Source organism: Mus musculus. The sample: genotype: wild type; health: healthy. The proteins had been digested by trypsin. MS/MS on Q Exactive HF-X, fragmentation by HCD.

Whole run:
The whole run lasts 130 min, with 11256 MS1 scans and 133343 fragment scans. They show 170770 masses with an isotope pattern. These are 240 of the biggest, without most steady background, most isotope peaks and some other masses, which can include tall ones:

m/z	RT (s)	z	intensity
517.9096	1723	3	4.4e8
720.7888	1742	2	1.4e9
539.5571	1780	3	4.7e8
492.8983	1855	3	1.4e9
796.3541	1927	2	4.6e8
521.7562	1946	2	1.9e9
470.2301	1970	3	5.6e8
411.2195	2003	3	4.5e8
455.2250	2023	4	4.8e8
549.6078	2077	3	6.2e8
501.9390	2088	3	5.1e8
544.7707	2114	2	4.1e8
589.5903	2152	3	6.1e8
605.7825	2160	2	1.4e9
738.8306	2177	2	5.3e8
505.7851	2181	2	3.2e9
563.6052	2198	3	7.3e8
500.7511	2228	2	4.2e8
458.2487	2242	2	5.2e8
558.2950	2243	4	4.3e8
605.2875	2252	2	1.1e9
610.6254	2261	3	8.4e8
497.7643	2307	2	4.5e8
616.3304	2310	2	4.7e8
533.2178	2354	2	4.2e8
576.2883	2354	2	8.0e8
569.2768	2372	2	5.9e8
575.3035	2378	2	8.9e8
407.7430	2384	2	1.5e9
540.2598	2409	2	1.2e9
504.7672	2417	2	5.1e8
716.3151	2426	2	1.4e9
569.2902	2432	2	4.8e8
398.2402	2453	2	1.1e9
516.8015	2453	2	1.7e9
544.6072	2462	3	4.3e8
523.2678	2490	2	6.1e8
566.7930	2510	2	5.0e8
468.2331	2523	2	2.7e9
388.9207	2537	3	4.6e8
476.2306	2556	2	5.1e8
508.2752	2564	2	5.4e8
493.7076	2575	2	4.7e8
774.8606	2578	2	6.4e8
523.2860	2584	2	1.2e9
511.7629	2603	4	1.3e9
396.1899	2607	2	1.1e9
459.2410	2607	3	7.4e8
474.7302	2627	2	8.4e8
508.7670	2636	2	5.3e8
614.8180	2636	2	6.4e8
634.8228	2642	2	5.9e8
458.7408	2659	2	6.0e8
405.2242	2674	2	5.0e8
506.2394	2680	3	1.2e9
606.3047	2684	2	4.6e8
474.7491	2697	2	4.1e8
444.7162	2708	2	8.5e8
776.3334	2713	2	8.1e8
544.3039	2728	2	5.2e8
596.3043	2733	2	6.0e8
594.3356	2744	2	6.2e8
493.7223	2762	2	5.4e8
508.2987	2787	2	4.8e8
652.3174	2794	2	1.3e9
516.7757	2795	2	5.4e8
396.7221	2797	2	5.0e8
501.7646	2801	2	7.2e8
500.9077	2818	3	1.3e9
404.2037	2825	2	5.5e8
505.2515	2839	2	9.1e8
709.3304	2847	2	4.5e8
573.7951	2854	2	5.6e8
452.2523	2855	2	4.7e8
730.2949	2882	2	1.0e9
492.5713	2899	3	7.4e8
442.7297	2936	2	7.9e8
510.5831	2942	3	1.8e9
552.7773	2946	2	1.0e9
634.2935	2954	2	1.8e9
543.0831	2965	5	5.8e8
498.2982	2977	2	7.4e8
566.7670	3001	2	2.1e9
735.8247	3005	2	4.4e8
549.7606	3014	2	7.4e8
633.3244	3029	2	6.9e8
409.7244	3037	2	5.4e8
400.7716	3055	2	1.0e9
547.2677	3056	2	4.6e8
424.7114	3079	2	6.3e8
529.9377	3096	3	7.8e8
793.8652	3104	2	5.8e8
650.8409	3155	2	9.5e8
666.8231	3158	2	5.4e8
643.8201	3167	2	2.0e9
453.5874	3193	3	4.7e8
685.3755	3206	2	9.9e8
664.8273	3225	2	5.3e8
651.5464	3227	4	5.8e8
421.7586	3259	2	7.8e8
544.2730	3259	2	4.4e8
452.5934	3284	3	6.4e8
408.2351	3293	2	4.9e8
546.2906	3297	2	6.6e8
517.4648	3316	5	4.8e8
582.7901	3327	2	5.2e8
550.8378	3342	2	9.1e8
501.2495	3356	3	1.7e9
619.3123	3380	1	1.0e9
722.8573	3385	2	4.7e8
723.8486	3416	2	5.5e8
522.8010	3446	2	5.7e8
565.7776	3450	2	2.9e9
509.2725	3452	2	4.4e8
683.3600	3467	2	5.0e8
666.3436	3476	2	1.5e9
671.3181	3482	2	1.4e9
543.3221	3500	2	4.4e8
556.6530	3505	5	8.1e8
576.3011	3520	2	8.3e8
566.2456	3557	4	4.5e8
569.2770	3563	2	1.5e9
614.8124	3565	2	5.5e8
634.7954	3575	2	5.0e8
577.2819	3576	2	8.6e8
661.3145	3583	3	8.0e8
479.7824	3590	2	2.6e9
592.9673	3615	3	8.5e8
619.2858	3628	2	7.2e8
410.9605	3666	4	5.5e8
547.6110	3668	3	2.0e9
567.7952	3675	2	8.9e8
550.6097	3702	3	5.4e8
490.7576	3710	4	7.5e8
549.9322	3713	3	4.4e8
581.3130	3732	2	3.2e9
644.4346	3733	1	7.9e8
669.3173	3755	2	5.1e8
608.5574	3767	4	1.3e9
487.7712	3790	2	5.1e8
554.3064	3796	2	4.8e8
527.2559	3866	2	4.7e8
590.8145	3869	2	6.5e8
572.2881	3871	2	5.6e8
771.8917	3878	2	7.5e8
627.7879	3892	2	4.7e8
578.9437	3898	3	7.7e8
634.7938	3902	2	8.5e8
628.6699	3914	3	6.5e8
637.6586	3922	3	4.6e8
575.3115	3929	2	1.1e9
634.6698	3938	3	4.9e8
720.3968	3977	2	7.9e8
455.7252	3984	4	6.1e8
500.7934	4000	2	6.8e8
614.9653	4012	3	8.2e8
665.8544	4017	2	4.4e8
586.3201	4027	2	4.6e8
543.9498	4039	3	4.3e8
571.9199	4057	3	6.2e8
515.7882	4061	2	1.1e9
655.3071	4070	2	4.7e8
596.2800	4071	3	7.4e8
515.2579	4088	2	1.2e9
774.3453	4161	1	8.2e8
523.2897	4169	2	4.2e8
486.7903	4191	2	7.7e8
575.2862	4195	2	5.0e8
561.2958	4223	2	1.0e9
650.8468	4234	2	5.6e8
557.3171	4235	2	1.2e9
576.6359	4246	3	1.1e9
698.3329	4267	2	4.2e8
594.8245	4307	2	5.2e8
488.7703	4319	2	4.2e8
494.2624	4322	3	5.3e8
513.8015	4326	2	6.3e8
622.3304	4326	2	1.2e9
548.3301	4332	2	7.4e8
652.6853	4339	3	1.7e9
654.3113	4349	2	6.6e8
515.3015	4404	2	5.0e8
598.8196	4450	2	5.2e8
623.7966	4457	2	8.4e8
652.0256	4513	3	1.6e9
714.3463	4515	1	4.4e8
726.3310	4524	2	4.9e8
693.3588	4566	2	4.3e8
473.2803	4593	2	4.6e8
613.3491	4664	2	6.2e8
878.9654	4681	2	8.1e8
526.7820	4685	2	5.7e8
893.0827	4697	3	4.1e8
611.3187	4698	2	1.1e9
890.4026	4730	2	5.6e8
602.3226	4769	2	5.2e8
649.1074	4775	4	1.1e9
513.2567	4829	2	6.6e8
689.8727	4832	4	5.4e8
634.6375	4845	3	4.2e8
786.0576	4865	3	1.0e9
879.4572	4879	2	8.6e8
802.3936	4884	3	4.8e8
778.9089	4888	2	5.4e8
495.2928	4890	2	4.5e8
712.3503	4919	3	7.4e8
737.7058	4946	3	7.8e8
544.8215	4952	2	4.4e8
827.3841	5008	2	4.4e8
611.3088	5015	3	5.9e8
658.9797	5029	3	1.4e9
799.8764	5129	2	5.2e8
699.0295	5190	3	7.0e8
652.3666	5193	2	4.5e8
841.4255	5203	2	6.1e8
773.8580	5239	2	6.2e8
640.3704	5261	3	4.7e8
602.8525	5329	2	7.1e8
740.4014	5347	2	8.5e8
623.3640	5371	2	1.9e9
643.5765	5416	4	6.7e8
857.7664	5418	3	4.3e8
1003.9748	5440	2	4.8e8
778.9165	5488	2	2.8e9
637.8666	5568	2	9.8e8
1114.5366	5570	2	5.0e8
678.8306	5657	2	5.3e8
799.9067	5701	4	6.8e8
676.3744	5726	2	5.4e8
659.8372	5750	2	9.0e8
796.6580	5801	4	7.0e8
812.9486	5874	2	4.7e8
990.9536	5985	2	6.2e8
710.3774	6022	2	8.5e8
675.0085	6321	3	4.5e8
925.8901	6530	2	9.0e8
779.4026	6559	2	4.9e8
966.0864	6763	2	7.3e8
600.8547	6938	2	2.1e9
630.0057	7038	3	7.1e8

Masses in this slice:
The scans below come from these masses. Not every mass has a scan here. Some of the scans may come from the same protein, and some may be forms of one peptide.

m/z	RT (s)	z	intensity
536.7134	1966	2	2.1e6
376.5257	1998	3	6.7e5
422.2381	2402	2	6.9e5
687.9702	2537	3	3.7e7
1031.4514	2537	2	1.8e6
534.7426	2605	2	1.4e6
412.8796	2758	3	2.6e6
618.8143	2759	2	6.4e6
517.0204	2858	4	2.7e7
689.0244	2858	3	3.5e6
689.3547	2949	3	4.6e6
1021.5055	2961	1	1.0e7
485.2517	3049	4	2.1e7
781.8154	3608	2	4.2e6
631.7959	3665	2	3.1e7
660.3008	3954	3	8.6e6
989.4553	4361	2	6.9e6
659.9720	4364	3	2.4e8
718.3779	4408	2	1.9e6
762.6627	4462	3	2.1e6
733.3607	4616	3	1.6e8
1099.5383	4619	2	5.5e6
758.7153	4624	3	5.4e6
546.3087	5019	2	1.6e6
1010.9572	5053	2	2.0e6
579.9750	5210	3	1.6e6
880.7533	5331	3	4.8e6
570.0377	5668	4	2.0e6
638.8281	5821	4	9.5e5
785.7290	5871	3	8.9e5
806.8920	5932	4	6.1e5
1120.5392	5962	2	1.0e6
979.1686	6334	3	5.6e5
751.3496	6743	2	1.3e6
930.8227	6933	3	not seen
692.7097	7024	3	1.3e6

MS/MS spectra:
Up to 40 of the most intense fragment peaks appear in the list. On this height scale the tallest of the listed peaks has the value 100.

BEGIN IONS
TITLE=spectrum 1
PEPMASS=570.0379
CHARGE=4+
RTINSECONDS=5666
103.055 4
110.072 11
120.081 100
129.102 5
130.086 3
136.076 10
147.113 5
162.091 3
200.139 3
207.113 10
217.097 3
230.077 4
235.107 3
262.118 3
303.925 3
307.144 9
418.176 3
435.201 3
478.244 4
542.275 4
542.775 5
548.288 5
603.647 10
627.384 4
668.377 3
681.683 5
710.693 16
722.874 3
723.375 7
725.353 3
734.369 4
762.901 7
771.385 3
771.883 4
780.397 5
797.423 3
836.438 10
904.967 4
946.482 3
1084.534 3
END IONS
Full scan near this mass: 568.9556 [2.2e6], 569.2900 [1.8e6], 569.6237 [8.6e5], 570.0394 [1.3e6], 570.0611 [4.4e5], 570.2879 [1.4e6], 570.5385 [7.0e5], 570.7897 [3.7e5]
Fragment annotation:
y1 +K 147.113
y2 +C[+57.0215] 307.144
y3 +Q 435.201
y4 +L 548.288
y12(2+) 762.901
y13(2+) +F 836.438
y14(2+) +H 904.967
y14(3+) 603.647
y16(3+) +SF 681.683
y17(3+) +S 710.693
b2 +FS 235.107
b12(2+) 734.369
y1-H2O 129.102
y1-NH3 130.086
y3-NH3 418.176
b2-H2O 217.097
b12-H2O(2+) 725.353
a2 207.113
Imm-H 110.072
Imm-F 120.081
Imm-Y 136.076
Match: FSSFHFLNRFPSVYLQC[+57.0215]K, very high, 99%

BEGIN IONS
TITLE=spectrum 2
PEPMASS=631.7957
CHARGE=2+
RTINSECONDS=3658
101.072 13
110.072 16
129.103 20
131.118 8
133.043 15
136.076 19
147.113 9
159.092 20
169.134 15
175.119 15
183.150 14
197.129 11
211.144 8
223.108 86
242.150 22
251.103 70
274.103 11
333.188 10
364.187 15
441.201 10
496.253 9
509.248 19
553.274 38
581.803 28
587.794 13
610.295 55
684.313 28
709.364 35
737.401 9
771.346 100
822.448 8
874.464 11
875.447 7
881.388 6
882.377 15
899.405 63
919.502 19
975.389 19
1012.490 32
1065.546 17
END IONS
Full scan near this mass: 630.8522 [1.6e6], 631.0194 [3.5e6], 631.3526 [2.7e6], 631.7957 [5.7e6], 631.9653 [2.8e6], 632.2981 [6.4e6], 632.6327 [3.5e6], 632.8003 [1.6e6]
Fragment annotation:
y1 +R 175.119
y3 +SA 333.188
y4 +Y 496.253
y5 +G 553.274
y6 +M 684.313
y7 +S 771.346
y8 +Q 899.405
y9 +L 1012.490
b2 +SY 251.103
b3 +L 364.187
y8-H2O 881.388
y8-NH3 882.377
y8-H2O(2+) 441.201
a2 223.108
internal-LQ 242.150
Imm-Q 101.072
Imm-Y 136.076
Match: SYLQSMGYSAR, very high, 99%
Probable second peptide in the scan: KYDGYTSC[+57.0215]PLVTGYNR (3+), giving y4 509.248, y5 610.295, y6 709.364, y7 822.448, y8 919.502, b8 975.389

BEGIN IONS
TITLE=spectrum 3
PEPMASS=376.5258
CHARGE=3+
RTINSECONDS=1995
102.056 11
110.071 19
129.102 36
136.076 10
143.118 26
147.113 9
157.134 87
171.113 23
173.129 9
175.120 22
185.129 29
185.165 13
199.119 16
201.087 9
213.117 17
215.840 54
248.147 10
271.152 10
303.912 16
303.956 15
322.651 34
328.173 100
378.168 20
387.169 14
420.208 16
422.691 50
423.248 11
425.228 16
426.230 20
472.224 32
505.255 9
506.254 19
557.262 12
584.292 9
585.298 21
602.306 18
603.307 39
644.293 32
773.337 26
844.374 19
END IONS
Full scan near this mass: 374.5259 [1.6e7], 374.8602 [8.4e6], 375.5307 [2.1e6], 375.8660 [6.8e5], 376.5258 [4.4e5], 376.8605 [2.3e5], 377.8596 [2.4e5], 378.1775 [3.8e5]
Fragment annotation:
y1 +R 175.120
y3 +NM 420.208
y4 +H 557.262
y5 +S 644.293
y5(2+) 322.651
y6 +E 773.337
y6(2+) 387.169
y7 +A 844.374
y7(2+) 422.691
y8(2+) +V 472.224
b2 +AL 185.129
y6-H2O(2+) 378.168
a2 157.134
internal-VA-CO 143.118
internal-VA 171.113
internal-AE 201.087
Imm-E 102.056
Imm-H 110.071
Match: ALVAESHNMR, very high, 99%
Probable second peptide in the scan: NRGPPPSWGR (3+), giving b2 271.152, b3 328.173, b4 425.228, y4 505.255, y5 602.306

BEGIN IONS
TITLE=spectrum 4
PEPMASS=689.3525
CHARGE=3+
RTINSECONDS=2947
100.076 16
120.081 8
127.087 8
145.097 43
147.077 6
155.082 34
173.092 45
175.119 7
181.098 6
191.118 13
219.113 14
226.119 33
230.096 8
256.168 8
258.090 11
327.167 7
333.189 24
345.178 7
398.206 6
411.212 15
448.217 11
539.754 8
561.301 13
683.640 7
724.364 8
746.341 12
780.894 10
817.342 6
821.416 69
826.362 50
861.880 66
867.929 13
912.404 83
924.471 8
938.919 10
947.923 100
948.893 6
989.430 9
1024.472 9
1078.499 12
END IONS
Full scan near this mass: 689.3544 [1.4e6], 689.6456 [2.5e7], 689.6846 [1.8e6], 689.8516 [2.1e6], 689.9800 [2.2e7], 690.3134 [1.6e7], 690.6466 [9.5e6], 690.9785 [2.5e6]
Fragment annotation:
y1 +Q 147.077
y14(2+) 780.894
y17(2+) +LSS 924.471
b2 +AF 219.113
b16(2+) 867.929
a2 191.118
Imm-F 120.081
Match: AFLSSPEHVNRPIN[+0.9840]GNGKQ, very low, 25%; AFLSSPEHVNRPINGN[+0.9840]GKQ, very low, 25%; AFLSSPEHVN[+0.9840]RPINGNGKQ, very low, 5%

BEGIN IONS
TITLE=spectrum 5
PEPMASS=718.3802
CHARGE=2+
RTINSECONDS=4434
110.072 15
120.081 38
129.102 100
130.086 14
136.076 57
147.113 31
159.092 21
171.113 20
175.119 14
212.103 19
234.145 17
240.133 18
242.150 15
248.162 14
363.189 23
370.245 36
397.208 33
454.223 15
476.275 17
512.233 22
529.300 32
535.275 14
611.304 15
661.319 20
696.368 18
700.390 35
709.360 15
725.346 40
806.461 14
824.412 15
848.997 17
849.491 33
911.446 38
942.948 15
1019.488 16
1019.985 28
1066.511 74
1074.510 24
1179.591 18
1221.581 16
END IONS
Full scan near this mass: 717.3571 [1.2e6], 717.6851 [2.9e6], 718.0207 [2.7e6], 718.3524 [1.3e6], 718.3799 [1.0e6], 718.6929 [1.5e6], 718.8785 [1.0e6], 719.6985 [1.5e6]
Fragment annotation:
y1 +K 147.113
y2 +T 248.162
y9 1066.511
y10 +I 1179.591
b3 +KQI 370.245
y1-H2O 129.102
y1-NH3 130.086
b2-NH3 240.133
Match: KQIPC[+57.0215]MVSMLTK, high, 90%
Probable second peptide in the scan: LGPNEQYKFYSVNVDYSK (3+), giving b2 171.113, y2 234.145, y3 397.208, y4 512.233, y5 611.304, y6 725.346, y7 824.412, y8 911.446, y9 1074.510, y10 1221.581

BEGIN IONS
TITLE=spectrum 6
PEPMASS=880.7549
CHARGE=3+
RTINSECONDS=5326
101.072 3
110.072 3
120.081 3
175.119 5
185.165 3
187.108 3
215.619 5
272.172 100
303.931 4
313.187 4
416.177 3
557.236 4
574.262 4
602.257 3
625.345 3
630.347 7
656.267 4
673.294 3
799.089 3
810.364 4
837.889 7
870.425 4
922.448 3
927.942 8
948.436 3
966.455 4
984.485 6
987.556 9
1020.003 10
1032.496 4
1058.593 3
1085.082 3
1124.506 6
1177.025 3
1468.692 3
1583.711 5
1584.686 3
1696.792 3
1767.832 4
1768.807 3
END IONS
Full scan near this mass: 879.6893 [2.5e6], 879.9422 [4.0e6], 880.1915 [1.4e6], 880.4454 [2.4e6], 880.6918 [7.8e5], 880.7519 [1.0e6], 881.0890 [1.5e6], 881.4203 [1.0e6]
Fragment annotation:
y1 +R 175.119
y2 +P 272.172
y16(2+) 870.425
y17(2+) +D 927.942
y18(2+) +I 984.485
y19(2+) +A 1020.003
b2 +VS 187.108
b4 +DN 416.177
b5 +W 602.257
b6 +A 673.294
b6-NH3 656.267
a5 574.262
Match: VSDNWAIDSSAVSDWNVGRPPDPR, high, 90%

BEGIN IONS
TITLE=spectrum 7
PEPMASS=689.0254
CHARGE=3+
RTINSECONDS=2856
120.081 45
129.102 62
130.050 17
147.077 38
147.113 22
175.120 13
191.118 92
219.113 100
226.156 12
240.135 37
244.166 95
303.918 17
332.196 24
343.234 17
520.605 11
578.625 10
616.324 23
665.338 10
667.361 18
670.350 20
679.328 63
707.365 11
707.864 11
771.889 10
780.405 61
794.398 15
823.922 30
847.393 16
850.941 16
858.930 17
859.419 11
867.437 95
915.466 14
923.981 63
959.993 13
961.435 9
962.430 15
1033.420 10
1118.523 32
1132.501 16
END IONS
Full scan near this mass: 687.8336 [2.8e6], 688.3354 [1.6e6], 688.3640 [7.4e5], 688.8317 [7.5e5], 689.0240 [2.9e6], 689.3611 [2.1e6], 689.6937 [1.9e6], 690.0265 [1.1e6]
Fragment annotation:
y1 +Q 147.077
y12(2+) 667.361
y14(2+) +PE 780.405
y15(2+) +S 823.922
y16(3+) +S 578.625
y17(2+) +L 923.981
y17(3+) 616.324
b2 +AF 219.113
b3 +L 332.196
b16(2+) 867.437
b18(2+) +GK 959.993
y1-NH3 130.050
y14-NH3(2+) 771.889
y17-NH3(2+) 915.466
b16-NH3(2+) 858.930
a2 191.118
Imm-F 120.081
Match: AFLSSPEHVNRPINGNGKQ, high, 90%

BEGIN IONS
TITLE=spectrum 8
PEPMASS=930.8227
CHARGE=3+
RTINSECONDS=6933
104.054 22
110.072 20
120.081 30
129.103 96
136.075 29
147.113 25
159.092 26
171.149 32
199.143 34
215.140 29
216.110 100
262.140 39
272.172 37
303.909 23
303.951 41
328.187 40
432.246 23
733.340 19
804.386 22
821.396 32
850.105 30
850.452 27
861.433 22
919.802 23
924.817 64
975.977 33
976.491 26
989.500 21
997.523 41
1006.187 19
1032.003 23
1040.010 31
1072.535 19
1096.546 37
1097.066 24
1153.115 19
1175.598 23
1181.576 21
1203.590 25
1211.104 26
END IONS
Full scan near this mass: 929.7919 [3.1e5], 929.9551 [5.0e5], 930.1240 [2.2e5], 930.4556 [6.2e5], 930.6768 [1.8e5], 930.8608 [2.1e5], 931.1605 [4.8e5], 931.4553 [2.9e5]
Fragment annotation:
y1 +K 147.113
y2 +D 262.140
y4 +AV 432.246
y7 +DAD 733.340
y8 +K 861.433
y9 +Q 989.500
y11 +DV 1203.590
y15(2+) 804.386
y18(2+) +TEL 975.977
y19(2+) +Q 1040.010
y20(2+) +L 1096.546
y21(2+) +L 1153.115
y23(3+) +KD 850.105
y1-H2O 129.103
a2 215.140
precursor-H2O(3+) 924.817
internal-LDV 328.187
Imm-F 120.081
Match: ELKDLLQTELSGFLDVQKDADAVDK, very high, 99%

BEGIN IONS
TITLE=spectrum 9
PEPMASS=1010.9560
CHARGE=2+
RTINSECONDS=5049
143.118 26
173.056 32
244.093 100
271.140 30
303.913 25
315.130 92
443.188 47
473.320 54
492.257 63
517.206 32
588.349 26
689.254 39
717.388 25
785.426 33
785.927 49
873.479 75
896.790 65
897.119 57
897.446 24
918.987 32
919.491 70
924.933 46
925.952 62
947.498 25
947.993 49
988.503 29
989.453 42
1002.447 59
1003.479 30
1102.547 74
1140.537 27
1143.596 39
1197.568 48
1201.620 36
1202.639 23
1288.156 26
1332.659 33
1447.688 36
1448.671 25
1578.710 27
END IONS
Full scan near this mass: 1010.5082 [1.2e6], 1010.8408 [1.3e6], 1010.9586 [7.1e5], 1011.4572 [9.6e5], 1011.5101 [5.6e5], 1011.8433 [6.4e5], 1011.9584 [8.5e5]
Fragment annotation:
y4 473.320
y5 +D 588.349
y6 +E 717.388
y8 +GV 873.479
y9 +D 988.503
y10 +N 1102.547
y11 +V 1201.620
y12 +M 1332.659
y13 +D 1447.688
y14 +M 1578.710
y17(2+) +AAQ 924.933
b1 +[+43.0058]-E 173.056
b2 +A 244.093
b3 +A 315.130
b4 +Q 443.188
b6 +MD 689.254
precursor-NH3(2+) 1002.447
internal-AAQ 271.140
Match: [+43.0058]-EAAQMDMVNDGVEDLRGK, high, 90%

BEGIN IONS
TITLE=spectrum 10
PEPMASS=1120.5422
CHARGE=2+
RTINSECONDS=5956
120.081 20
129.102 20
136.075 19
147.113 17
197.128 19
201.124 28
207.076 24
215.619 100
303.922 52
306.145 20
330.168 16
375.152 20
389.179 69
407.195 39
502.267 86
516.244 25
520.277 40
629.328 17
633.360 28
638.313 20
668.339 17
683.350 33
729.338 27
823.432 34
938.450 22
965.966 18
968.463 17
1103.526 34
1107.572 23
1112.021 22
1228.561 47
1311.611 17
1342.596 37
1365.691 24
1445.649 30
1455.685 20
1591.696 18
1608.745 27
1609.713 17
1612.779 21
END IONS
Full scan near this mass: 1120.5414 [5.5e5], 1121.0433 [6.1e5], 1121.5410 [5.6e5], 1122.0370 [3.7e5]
Fragment annotation:
y1 +K 147.113
y5 638.313
y7 +GK 823.432
b1 +[+43.0058]-Y 207.076
b2 +V 306.145
b3 +T 407.195
b4 +L 520.277
b5 +I 633.360
y1-H2O 129.102
b3-H2O 389.179
b4-H2O 502.267
Imm-Y 136.075
Match: [+43.0058]-YVTLIYTNYENGKNDYVK, low, 40%

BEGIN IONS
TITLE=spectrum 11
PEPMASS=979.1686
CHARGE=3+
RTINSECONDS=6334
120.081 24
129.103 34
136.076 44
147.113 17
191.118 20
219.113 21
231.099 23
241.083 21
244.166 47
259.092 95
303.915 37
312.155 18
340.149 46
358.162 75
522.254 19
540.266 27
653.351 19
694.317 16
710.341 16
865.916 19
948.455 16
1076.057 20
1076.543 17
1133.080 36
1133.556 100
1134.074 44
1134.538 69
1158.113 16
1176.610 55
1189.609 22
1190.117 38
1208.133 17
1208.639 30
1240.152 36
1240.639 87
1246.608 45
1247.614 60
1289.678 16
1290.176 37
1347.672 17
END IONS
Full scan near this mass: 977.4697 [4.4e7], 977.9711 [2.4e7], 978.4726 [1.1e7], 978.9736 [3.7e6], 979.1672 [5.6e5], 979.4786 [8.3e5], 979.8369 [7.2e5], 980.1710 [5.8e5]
Fragment annotation:
y1 +K 147.113
y2 +P 244.166
y10 1176.610
y19(2+) 1133.080
y20(2+) +I 1189.609
y21(2+) +T 1240.152
y22(2+) +V 1289.678
b2 +EE 259.092
b3 +V 358.162
y1-H2O 129.103
b2-H2O 241.083
b3-H2O 340.149
b5-H2O 540.266
b6-H2O 653.351
a2 231.099
Imm-Y 136.076
y20(2+) isotope 1190.117
y22(2+) isotope 1290.176
Match: EEVVTIDTWM[+15.9949]QGLLKPTC[+57.0215]LYGQLPK, high, 90%

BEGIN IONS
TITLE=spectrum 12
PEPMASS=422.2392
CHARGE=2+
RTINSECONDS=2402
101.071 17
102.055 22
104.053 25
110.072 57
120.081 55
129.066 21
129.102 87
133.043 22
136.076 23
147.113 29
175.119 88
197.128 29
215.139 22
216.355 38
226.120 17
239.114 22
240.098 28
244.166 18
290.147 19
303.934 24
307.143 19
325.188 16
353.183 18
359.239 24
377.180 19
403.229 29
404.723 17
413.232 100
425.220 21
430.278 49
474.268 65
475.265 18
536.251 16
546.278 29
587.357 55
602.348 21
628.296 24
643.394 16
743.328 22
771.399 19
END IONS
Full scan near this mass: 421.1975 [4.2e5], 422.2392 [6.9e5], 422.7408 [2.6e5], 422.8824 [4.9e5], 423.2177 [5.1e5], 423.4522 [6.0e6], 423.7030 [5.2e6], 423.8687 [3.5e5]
Fragment annotation: none made
Match: unidentified

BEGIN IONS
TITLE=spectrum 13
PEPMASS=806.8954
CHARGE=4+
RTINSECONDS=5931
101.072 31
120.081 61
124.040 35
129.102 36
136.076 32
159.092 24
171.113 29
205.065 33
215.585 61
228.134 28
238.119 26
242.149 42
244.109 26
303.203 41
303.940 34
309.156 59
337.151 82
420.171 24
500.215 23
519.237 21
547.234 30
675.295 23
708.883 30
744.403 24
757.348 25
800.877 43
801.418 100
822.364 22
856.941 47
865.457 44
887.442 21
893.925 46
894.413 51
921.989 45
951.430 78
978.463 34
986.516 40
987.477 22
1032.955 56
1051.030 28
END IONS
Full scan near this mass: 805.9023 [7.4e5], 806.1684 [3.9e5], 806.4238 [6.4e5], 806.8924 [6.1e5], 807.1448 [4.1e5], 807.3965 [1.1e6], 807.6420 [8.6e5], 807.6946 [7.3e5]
Fragment annotation:
y3 +GVK 303.203
y12(2+) 708.883
y13(2+) +A 744.403
y14(2+) +N 801.418
y15(2+) +Q 865.457
y16(2+) +L 921.989
y17(2+) +E 986.516
y18(2+) +E 1051.030
b2 +GM[+15.9949] 205.065
b5 +GWV 547.234
b6 +Q 675.295
b7 +F 822.364
y1-H2O 129.102
y15-NH3(2+) 856.941
a5 519.237
Imm-Q 101.072
Imm-F 120.081
Imm-W 159.092
Match: GM[+15.9949]GWVQFSSQEELQNALQQEHHIIDGVK, high, 90%

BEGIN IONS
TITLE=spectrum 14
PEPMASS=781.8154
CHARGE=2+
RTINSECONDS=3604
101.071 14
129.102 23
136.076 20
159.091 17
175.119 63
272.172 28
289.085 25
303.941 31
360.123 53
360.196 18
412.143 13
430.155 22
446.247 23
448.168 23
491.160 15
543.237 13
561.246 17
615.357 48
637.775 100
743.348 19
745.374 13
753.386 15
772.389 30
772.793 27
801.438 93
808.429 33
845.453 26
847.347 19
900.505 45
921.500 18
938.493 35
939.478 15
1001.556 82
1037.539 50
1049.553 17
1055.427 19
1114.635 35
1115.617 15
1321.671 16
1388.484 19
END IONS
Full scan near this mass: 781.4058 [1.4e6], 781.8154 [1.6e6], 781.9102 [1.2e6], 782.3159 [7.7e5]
Fragment annotation: none made
Match: unknown

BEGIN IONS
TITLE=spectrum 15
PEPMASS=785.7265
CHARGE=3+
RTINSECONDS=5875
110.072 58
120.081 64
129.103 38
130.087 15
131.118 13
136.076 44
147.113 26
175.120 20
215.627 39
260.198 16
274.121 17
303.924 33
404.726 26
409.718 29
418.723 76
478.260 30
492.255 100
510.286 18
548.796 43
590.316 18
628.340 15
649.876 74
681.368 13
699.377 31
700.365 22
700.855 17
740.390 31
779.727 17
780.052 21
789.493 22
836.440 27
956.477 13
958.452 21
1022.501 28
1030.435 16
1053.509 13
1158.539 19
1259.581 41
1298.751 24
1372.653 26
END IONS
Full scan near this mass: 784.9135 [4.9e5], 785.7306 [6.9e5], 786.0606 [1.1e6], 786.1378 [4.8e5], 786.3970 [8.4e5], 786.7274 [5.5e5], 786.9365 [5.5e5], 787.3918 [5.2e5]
Fragment annotation:
y1 +K 147.113
y2 +L 260.198
y4 +SY 510.286
y8 956.477
y10 +SD 1158.539
y11 +T 1259.581
y12 +L 1372.653
b7 699.377
b8 +H 836.440
b8(2+) 418.723
b9(2+) +F 492.255
b10(2+) +L 548.796
b13(2+) +TSD 700.365
y1-H2O 129.103
y1-NH3 130.087
y9-H2O 1053.509
b7-H2O 681.368
b8-H2O(2+) 409.718
b11-H2O(2+) 590.316
b18-NH3(2+) 958.452
precursor-H2O(3+) 779.727
precursor-NH3(3+) 780.052
Imm-H 110.072
Imm-F 120.081
Imm-Y 136.076
Match: GRGELVSHFLTSDMDSLSYLK, high, 90%

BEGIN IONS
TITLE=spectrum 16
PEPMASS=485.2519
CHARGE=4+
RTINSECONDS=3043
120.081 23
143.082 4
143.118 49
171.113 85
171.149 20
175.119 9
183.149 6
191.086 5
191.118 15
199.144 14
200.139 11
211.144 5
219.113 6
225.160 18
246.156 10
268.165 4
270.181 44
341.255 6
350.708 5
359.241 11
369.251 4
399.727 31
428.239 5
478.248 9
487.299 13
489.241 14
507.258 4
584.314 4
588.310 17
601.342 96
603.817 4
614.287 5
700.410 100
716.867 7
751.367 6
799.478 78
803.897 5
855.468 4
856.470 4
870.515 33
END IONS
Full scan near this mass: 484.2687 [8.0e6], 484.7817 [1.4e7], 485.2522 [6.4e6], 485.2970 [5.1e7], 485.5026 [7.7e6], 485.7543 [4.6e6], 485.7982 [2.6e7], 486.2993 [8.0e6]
Against scan 7, the neutral mass is about 127.08 Da lighter. Shared peaks include scan 7's b2. Shifted by that mass, divided by the ion's charge: that scan's y12(2+) to 603.817 (y11(2+) here), y14(2+) to 716.867 (y13(2+) here).
Fragment annotation:
y5 489.241
y8 +RPI 855.468
y8(2+) 428.239
y11(2+) +HVN[+0.9840] 603.817
y13(2+) +PE 716.867
y13(3+) 478.248
y14(3+) +S 507.258
y15(2+) +S 803.897
b2 +AF 219.113
y14-H2O(2+) 751.367
a2 191.118
Imm-F 120.081
y8 isotope 856.470
Match: AFLSSPEHVN[+0.9840]RPINGNGK, moderate, 75%

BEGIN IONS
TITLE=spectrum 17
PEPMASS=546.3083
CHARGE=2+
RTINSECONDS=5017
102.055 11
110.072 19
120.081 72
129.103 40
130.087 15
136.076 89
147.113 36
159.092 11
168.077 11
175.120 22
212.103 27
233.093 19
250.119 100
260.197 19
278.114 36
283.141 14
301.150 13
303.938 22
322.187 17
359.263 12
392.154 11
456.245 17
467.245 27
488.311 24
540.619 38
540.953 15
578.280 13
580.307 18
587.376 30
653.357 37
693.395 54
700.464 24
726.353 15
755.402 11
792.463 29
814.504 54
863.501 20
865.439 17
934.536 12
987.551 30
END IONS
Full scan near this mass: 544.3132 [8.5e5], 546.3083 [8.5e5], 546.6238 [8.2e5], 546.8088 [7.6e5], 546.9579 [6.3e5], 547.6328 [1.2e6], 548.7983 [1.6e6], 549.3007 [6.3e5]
Fragment annotation:
y1 +K 147.113
y2 +L 260.197
y3 +V 359.263
y4 +E 488.311
y5 +V 587.376
y6 +L 700.464
y7 +N 814.504
b2 +NY 278.114
b3 +N 392.154
y1-H2O 129.103
y1-NH3 130.087
a2 250.119
internal-NLVE 456.245
Imm-E 102.055
Imm-Y 136.076
Match: NYNLVEVLK, very high, 99%

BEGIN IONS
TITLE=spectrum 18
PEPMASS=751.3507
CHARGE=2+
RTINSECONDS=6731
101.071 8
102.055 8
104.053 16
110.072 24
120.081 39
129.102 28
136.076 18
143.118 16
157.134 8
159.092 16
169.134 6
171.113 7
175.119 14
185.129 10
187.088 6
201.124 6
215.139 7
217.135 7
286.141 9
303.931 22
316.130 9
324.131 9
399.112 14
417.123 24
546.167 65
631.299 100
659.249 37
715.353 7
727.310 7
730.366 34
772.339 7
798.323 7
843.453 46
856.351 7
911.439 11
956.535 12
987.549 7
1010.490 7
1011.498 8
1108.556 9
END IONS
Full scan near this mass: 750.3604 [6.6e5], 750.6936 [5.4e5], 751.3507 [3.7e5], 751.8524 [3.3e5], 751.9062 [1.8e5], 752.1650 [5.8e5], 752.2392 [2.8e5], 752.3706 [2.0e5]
Fragment annotation:
y1 +R 175.119
y5 631.299
y6 +V 730.366
y7 +L 843.453
y8 +I 956.535
b3 +C[+39.9949]SW 417.123
b4 +E 546.167
b5 +I 659.249
b6 +L 772.339
b3-H2O 399.112
internal-WE 316.130
Imm-E 102.055
Imm-M 104.053
Imm-W 159.092
Match: C[+39.9949]SWEILVPNMNR, moderate, 70%

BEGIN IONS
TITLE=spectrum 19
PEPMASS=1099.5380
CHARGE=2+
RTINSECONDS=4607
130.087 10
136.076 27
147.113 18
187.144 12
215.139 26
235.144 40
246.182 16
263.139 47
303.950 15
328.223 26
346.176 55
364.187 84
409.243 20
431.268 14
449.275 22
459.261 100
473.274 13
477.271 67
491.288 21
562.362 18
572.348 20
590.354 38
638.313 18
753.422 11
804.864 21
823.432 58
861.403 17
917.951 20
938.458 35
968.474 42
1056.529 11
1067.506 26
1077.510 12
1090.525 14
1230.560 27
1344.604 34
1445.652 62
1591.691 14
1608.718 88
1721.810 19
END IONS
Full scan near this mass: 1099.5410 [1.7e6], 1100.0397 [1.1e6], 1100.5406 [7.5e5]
Fragment annotation:
y1 +K 147.113
y2 +V 246.182
y3 +Y 409.243
y5 +ND 638.313
y7 +GK 823.432
y8 +N[+0.9840] 938.458
y9 +E 1067.506
y10 +Y 1230.560
y11 +N 1344.604
y12 +T 1445.652
y13 +Y 1608.718
y13(2+) 804.864
y14 +I 1721.810
y14(2+) 861.403
y15(2+) +L 917.951
y16(2+) +T 968.474
b2 +YV 263.139
b3 +T 364.187
b4 +L 477.271
b5 +I 590.354
b6 +Y 753.422
y1-NH3 130.087
y13-NH3 1591.691
b3-H2O 346.176
b4-H2O 459.261
b5-H2O 572.348
a2 235.144
a4 449.275
a5 562.362
precursor-H2O(2+) 1090.525
internal-TL-CO 187.144
internal-TL 215.139
internal-TLI 328.223
internal-TLIY 491.288
Imm-Y 136.076
Match: YVTLIYTNYEN[+0.9840]GKNDYVK, very high, 99%

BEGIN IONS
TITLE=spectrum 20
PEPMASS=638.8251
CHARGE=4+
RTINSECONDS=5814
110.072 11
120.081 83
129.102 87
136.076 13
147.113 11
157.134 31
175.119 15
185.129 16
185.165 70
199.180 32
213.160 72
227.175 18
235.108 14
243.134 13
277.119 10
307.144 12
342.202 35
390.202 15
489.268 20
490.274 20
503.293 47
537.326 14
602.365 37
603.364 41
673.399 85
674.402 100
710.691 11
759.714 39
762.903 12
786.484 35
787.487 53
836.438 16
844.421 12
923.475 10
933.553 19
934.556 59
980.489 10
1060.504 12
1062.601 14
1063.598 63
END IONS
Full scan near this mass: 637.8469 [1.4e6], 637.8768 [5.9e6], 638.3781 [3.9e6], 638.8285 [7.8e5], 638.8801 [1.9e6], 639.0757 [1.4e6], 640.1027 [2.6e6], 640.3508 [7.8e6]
Relative to scan 1, this peptide measures about 275.15 Da heavier. The peaks in common include scan 1's y1, y2, y12(2+), y13(2+) and y17(3+).
Fragment annotation:
y1 +K 147.113
y2 +C[+57.0215] 307.144
y12(2+) 762.903
y13(2+) +F 836.438
y17(3+) 710.691
y18(3+) +F 759.714
y1-H2O 129.102
Imm-H 110.072
Imm-F 120.081
Imm-Y 136.076
Match: FKFSSFHFLNRFPSVYLQC[+57.0215]K, high, 90%
Probable second peptide in the scan: VLEFIAVSQLR (2+), giving y1 175.119, b2 213.160, b3 342.202, b4 489.268, y4 503.293, y5 602.365, y6 673.399, y7 786.484, y8 933.553, y9 1062.601

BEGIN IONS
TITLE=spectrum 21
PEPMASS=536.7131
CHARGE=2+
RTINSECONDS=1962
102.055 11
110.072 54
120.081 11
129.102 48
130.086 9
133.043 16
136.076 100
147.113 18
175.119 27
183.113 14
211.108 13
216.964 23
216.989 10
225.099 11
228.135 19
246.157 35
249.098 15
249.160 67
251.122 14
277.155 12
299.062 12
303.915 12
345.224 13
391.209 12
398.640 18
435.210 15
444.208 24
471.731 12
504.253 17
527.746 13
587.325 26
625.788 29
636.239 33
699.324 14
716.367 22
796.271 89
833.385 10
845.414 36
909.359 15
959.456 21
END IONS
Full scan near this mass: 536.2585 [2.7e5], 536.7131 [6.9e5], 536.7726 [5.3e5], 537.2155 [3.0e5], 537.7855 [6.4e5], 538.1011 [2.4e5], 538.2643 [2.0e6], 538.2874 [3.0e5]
Fragment annotation:
y1 +R 175.119
y2 +A 246.157
y5 +C[+57.0215]DD 636.239
y6 +C[+57.0215] 796.271
y6(2+) 398.640
y7 +L 909.359
b2 +YL 277.155
a2 249.160
Imm-C(cam) 133.043
Imm-Y 136.076
Match: YLC[+57.0215]C[+57.0215]DDAR, very high, 99%
Probable second peptide in the scan: LNEENQGLR (2+), giving b2 228.135, y3 345.224, y5 587.325, y6 716.367, y7 845.414, y8 959.456

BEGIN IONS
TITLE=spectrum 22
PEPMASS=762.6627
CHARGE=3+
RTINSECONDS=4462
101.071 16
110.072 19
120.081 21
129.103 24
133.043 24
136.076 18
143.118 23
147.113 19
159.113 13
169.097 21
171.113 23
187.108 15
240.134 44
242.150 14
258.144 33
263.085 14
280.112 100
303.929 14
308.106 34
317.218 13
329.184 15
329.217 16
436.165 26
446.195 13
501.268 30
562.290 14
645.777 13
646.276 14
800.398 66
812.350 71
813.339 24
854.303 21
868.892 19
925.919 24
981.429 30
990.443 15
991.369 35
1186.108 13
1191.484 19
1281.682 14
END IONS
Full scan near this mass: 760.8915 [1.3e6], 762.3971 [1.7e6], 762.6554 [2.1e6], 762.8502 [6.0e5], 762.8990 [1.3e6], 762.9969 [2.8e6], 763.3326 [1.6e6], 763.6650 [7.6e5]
Fragment annotation:
y1 +K 147.113
y7 854.303
y8 +H 991.369
y10 +TV 1191.484
y11(2+) +V 645.777
y14(2+) +GFE 812.350
y15(2+) +L 868.892
y16(2+) +N 925.919
b2 +C[+57.0215]F 308.106
b3 +Q 436.165
y1-H2O 129.103
y17-NH3(2+) 981.429
b5-NH3 646.276
a1 133.043
a2 280.112
internal-LG-CO 143.118
internal-LG 171.113
Imm-Q 101.071
Imm-H 110.072
Imm-F 120.081
Match: C[+57.0215]FQNLGFEVTVHNDC[+57.0215]SC[+57.0215]AK, very high, 99%

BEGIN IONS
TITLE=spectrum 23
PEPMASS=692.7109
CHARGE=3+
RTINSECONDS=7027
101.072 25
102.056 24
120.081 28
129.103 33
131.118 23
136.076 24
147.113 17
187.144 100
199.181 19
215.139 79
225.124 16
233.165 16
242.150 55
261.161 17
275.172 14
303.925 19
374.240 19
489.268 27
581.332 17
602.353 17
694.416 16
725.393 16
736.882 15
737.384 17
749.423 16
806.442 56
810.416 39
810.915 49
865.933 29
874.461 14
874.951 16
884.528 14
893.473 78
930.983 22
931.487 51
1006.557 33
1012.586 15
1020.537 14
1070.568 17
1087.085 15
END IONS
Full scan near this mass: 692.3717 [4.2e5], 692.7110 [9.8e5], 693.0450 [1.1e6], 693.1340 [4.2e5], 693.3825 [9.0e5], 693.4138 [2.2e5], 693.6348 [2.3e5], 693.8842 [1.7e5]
Fragment annotation:
y1 +K 147.113
y2 +Q 275.172
y3 +V 374.240
y4 +D 489.268
y5 +L 602.353
y6 +F 749.423
y7 +G 806.442
y8 +S 893.473
y9 +L 1006.557
b9 1070.568
y1-H2O 129.103
b2-H2O 225.124
b5-H2O 581.332
b6-H2O 694.416
a1 102.056
a2 215.139
internal-FL-CO 233.165
internal-LQ 242.150
internal-FL 261.161
Imm-Q 101.072
Imm-F 120.081
Match: ELKDLLQTELSGFLDVQK, very high, 99%

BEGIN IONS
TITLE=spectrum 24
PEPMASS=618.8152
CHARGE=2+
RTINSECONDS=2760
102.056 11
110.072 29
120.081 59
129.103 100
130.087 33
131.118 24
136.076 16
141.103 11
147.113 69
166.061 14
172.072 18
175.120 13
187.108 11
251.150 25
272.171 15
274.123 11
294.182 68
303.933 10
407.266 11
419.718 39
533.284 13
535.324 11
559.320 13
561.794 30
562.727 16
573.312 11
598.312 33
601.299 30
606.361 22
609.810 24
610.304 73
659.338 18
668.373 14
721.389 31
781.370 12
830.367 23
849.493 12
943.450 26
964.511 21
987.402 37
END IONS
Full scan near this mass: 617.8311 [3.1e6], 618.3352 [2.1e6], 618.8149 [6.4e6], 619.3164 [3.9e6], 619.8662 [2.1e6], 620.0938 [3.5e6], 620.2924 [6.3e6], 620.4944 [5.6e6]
Fragment annotation:
y1 +K 147.113
y2 +F 294.182
y3 +L 407.266
y5 +GA 535.324
y6 +A 606.361
y7 +D 721.389
y9 +DK 964.511
y10(2+) +T 533.284
y11(2+) +G 561.794
b2 +NG 172.072
b9 830.367
b10 +L 943.450
y1-H2O 129.103
y1-NH3 130.087
precursor-H2O(2+) 609.810
precursor-NH3(2+) 610.304
Imm-F 120.081
Match: NGTDKDAGALFK, very high, 99%

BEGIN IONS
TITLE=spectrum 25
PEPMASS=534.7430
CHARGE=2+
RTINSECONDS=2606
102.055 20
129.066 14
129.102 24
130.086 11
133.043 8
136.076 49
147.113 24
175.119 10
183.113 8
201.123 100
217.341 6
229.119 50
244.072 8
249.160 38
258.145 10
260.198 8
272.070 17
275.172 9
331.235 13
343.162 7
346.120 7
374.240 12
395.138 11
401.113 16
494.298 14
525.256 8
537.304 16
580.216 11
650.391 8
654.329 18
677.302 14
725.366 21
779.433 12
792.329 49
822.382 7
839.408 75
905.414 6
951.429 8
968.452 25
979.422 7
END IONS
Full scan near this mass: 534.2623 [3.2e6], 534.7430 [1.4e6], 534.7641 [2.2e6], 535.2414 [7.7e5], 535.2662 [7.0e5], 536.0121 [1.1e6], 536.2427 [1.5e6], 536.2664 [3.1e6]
Fragment annotation:
y1 +R 175.119
y5 677.302
y6 +D 792.329
y7 +I 905.414
a2 249.160
Imm-C(cam) 133.043
Imm-Y 136.076
Match: YIDC[+57.0215]DLNR, very high, 99%
Probable second peptide in the scan: VENAC[+57.0215]YALK (2+), giving y1 147.113, b2 229.119, y2 260.198, y3 331.235, b3 343.162, y4 494.298, y5 654.329, y6 725.366, y7 839.408, y8 968.452

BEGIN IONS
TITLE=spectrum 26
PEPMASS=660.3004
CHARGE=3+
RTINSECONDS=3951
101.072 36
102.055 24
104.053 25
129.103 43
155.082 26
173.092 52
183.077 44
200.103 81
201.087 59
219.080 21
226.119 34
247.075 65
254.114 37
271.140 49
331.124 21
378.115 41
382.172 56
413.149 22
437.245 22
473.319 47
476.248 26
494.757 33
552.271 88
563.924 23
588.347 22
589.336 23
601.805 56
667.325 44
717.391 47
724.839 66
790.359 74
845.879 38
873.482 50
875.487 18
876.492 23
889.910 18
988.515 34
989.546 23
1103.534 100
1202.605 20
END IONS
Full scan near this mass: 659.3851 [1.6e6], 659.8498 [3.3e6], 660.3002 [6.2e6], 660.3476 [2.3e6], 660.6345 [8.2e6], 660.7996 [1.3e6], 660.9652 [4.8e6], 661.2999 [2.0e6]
Against scan 9, the neutral mass is about 42.02 Da lighter. Recurring here: that scan's y4, y5, y6, y8 and y9.
Fragment annotation:
y4 473.319
y5 +D 588.347
y6 +E 717.391
y8 +GV 873.482
y8(2+) 437.245
y9 +D 988.515
y9(2+) 494.757
y10 +N[+0.9840] 1103.534
y10(2+) 552.271
y11 +V 1202.605
y11(2+) 601.805
y12(2+) +M 667.325
y13(2+) +D 724.839
y14(2+) +M 790.359
y16(2+) +AQ 889.910
b2 +EA 201.087
y1-H2O 129.103
y15-NH3(2+) 845.879
b2-H2O 183.077
b3-H2O 254.114
b4-H2O 382.172
a1 102.055
a2 173.092
internal-AQ 200.103
internal-MD-CO 219.080
internal-MD 247.075
internal-AAQ 271.140
internal-MDM 378.115
Imm-Q 101.072
Imm-M 104.053
Match: EAAQMDMVN[+0.9840]DGVEDLRGK, very high, 99%

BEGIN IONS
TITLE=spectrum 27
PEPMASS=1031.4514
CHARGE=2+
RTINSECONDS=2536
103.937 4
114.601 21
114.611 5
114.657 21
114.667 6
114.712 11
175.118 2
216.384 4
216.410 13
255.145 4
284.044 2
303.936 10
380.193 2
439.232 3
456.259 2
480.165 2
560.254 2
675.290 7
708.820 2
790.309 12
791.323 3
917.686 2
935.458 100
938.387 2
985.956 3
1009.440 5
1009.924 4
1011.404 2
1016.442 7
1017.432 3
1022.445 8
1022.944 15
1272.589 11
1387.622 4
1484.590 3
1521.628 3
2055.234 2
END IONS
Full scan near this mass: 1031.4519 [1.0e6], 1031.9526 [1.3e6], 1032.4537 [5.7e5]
Fragment annotation:
y1 +R 175.118
y4 +PSP 456.259
y11 1272.589
y12 +D 1387.622
b5 560.254
b6 +D 675.290
b7 +D 790.309
y2-NH3 255.145
y4-NH3 439.232
precursor-H2O(2+) 1022.445
precursor-NH3(2+) 1022.944
Match: SGC[+57.0215]VRDDTYQSYSSPSPR, high, 90%

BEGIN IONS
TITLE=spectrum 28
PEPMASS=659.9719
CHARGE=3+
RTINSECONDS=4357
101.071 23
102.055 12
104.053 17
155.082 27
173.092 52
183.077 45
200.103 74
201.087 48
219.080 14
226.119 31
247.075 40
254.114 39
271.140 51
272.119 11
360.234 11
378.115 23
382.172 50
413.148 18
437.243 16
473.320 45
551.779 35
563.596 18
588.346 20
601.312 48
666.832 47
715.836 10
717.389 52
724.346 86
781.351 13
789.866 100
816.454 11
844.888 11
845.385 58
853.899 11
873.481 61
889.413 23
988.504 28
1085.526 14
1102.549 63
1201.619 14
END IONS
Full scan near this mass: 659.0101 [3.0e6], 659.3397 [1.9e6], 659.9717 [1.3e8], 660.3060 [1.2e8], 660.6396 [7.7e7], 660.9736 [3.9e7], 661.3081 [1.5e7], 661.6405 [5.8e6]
Against scan 26, the neutral mass is about 0.99 Da lighter. Recurring here: scan 26's b2, y4, y5, y6, y8, y8(2+) and y9. Shifted by that mass, divided by the ion's charge: that scan's y10 to 1102.549, y10(2+) to 551.779, y11 to 1201.619, y11(2+) to 601.312, y12(2+) to 666.832.
Fragment annotation:
y3 +RGK 360.234
y4 +L 473.320
y5 +D 588.346
y6 +E 717.389
y7 +V 816.454
y8 +G 873.481
y8(2+) 437.243
y9 +D 988.504
y10 +N 1102.549
y10(2+) 551.779
y11 +V 1201.619
y11(2+) 601.312
y12(2+) +M 666.832
y13(2+) +D 724.346
y14(2+) +M 789.866
y15(2+) +Q 853.899
y16(2+) +A 889.413
b2 +EA 201.087
y10-NH3 1085.526
y13-NH3(2+) 715.836
y14-NH3(2+) 781.351
y15-H2O(2+) 844.888
y15-NH3(2+) 845.385
b2-H2O 183.077
b3-H2O 254.114
b4-H2O 382.172
a1 102.055
a2 173.092
internal-AQ 200.103
internal-MD-CO 219.080
internal-MD 247.075
internal-AAQ 271.140
internal-MDM 378.115
Imm-Q 101.071
Imm-M 104.053
Match: EAAQMDMVNDGVEDLRGK, very high, 99%

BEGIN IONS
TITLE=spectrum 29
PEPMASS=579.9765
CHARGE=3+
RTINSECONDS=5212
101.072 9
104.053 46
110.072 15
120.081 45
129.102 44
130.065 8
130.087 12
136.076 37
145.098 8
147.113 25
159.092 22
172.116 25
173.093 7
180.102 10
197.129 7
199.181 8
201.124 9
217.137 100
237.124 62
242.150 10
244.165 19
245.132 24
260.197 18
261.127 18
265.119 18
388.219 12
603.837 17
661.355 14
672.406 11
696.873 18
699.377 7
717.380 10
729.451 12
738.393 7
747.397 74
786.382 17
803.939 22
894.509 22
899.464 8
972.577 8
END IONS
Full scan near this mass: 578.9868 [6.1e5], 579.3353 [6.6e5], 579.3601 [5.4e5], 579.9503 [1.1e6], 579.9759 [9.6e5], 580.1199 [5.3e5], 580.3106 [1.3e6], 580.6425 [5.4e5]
Fragment annotation:
y1 +K 147.113
y2 +L 260.197
y7 729.451
y9 +DK 972.577
y11(2+) +SF 603.837
y12(2+) +D 661.355
y13(2+) +A 696.873
y14(2+) +T 747.397
y15(2+) +L 803.939
b2 +ML 245.132
y1-H2O 129.102
y1-NH3 130.087
y14-H2O(2+) 738.393
a2 217.137
internal-TA-CO 145.098
internal-TA 173.093
Imm-M 104.053
Imm-F 120.081
Match: MLTADSFDKAELGVLK, very high, 99%

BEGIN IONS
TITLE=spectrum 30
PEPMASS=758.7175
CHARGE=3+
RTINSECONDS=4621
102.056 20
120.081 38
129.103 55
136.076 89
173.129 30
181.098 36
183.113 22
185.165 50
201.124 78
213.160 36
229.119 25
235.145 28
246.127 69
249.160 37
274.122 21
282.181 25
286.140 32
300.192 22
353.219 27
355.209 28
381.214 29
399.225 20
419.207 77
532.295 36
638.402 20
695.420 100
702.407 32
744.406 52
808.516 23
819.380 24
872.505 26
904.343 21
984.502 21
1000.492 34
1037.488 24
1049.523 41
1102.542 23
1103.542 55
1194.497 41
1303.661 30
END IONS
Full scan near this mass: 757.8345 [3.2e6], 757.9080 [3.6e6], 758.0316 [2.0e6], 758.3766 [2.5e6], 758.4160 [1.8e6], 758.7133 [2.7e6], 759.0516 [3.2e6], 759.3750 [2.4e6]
Fragment annotation: none made
Match: no peptide assigned

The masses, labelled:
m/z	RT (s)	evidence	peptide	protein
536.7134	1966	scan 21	YLC[+57.0215]C[+57.0215]DDAR	Raph1
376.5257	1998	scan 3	ALVAESHNMR	Rtf1
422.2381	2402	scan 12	unlabelled	-
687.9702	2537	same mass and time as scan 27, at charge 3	SGC[+57.0215]VRDDTYQSYSSPSPR	Dmbt1
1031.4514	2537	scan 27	SGC[+57.0215]VRDDTYQSYSSPSPR	Dmbt1
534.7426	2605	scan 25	YIDC[+57.0215]DLNR	Aspa
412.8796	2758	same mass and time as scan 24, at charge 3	NGTDKDAGALFK	Casp7
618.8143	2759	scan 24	NGTDKDAGALFK	Casp7
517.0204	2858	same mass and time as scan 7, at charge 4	AFLSSPEHVNRPINGNGKQ	Gstp1 (or a close relative)
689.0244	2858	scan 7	AFLSSPEHVNRPINGNGKQ	Gstp1 (or a close relative)
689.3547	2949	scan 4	AFLSSPEHVNRPIN[+0.9840]GNGKQ (only a guess)	Gstp1 (or a close relative), if the peptide is right
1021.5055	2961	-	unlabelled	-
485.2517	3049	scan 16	AFLSSPEHVN[+0.9840]RPINGNGK (uncertain)	Gstp1 (or a close relative), if the peptide is right
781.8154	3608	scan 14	unlabelled	-
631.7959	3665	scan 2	SYLQSMGYSAR	Dmbt1
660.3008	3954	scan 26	EAAQMDMVN[+0.9840]DGVEDLRGK	Gstp1
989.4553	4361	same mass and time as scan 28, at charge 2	EAAQMDMVNDGVEDLRGK	Gstp1
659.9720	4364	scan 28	EAAQMDMVNDGVEDLRGK	Gstp1
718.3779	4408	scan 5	KQIPC[+57.0215]MVSMLTK	Casp7
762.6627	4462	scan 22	C[+57.0215]FQNLGFEVTVHNDC[+57.0215]SC[+57.0215]AK	Casp7
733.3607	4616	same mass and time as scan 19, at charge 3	YVTLIYTNYEN[+0.9840]GKNDYVK	Gstp1
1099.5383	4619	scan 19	YVTLIYTNYEN[+0.9840]GKNDYVK	Gstp1
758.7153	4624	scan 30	unlabelled	-
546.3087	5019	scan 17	NYNLVEVLK	Serpind1
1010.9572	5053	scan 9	[+43.0058]-EAAQMDMVNDGVEDLRGK	Gstp1
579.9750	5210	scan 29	MLTADSFDKAELGVLK	Trmt5
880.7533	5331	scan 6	VSDNWAIDSSAVSDWNVGRPPDPR	a variant or close relative of Acp1
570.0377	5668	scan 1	FSSFHFLNRFPSVYLQC[+57.0215]K	Dmbt1
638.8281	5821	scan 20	FKFSSFHFLNRFPSVYLQC[+57.0215]K	Dmbt1
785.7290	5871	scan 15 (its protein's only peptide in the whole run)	GRGELVSHFLTSDMDSLSYLK	Tango2 (rests on one peptide)
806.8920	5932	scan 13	GM[+15.9949]GWVQFSSQEELQNALQQEHHIIDGVK	Slirp
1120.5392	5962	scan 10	[+43.0058]-YVTLIYTNYENGKNDYVK (only a guess)	Gstp1, if the peptide is right
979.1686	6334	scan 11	EEVVTIDTWM[+15.9949]QGLLKPTC[+57.0215]LYGQLPK	Gstp1 (or a close relative)
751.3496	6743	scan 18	C[+39.9949]SWEILVPNMNR (uncertain)	Dmbt1, if the peptide is right
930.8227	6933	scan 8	ELKDLLQTELSGFLDVQKDADAVDK	S100a1
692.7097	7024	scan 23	ELKDLLQTELSGFLDVQK	S100a1

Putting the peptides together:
- Scans 1, 2, 20 and 27: 4 peptides of Scavenger receptor cysteine-rich domain-containing protein DMBT1 (Dmbt1, Q60997). These scans cover residues 1764-1774, 1939-1956 and 1960-1979 of its 2085 residues. Scan 18 may belong here too.
- Scans 5, 22 and 24: 3 peptides of Caspase-7 (Casp7, P97864). These scans cover residues 88-118 and 286-297 of its 303 residues.
- Scans 7, 9, 11, 19, 26 and 28: 4 peptides of Glutathione S-transferase P 1 (Gstp1, P19157). These scans cover residues 31-55, 86-121 and 192-210 of its 210 residues. 2 of the peptides could also come from a close relative. Scans 4, 10 and 16 may belong here too.
- Scans 8 and 23: 2 peptides of Protein S100-A1 (S100a1, P56565). These scans cover residues 33-57 of its 94 residues.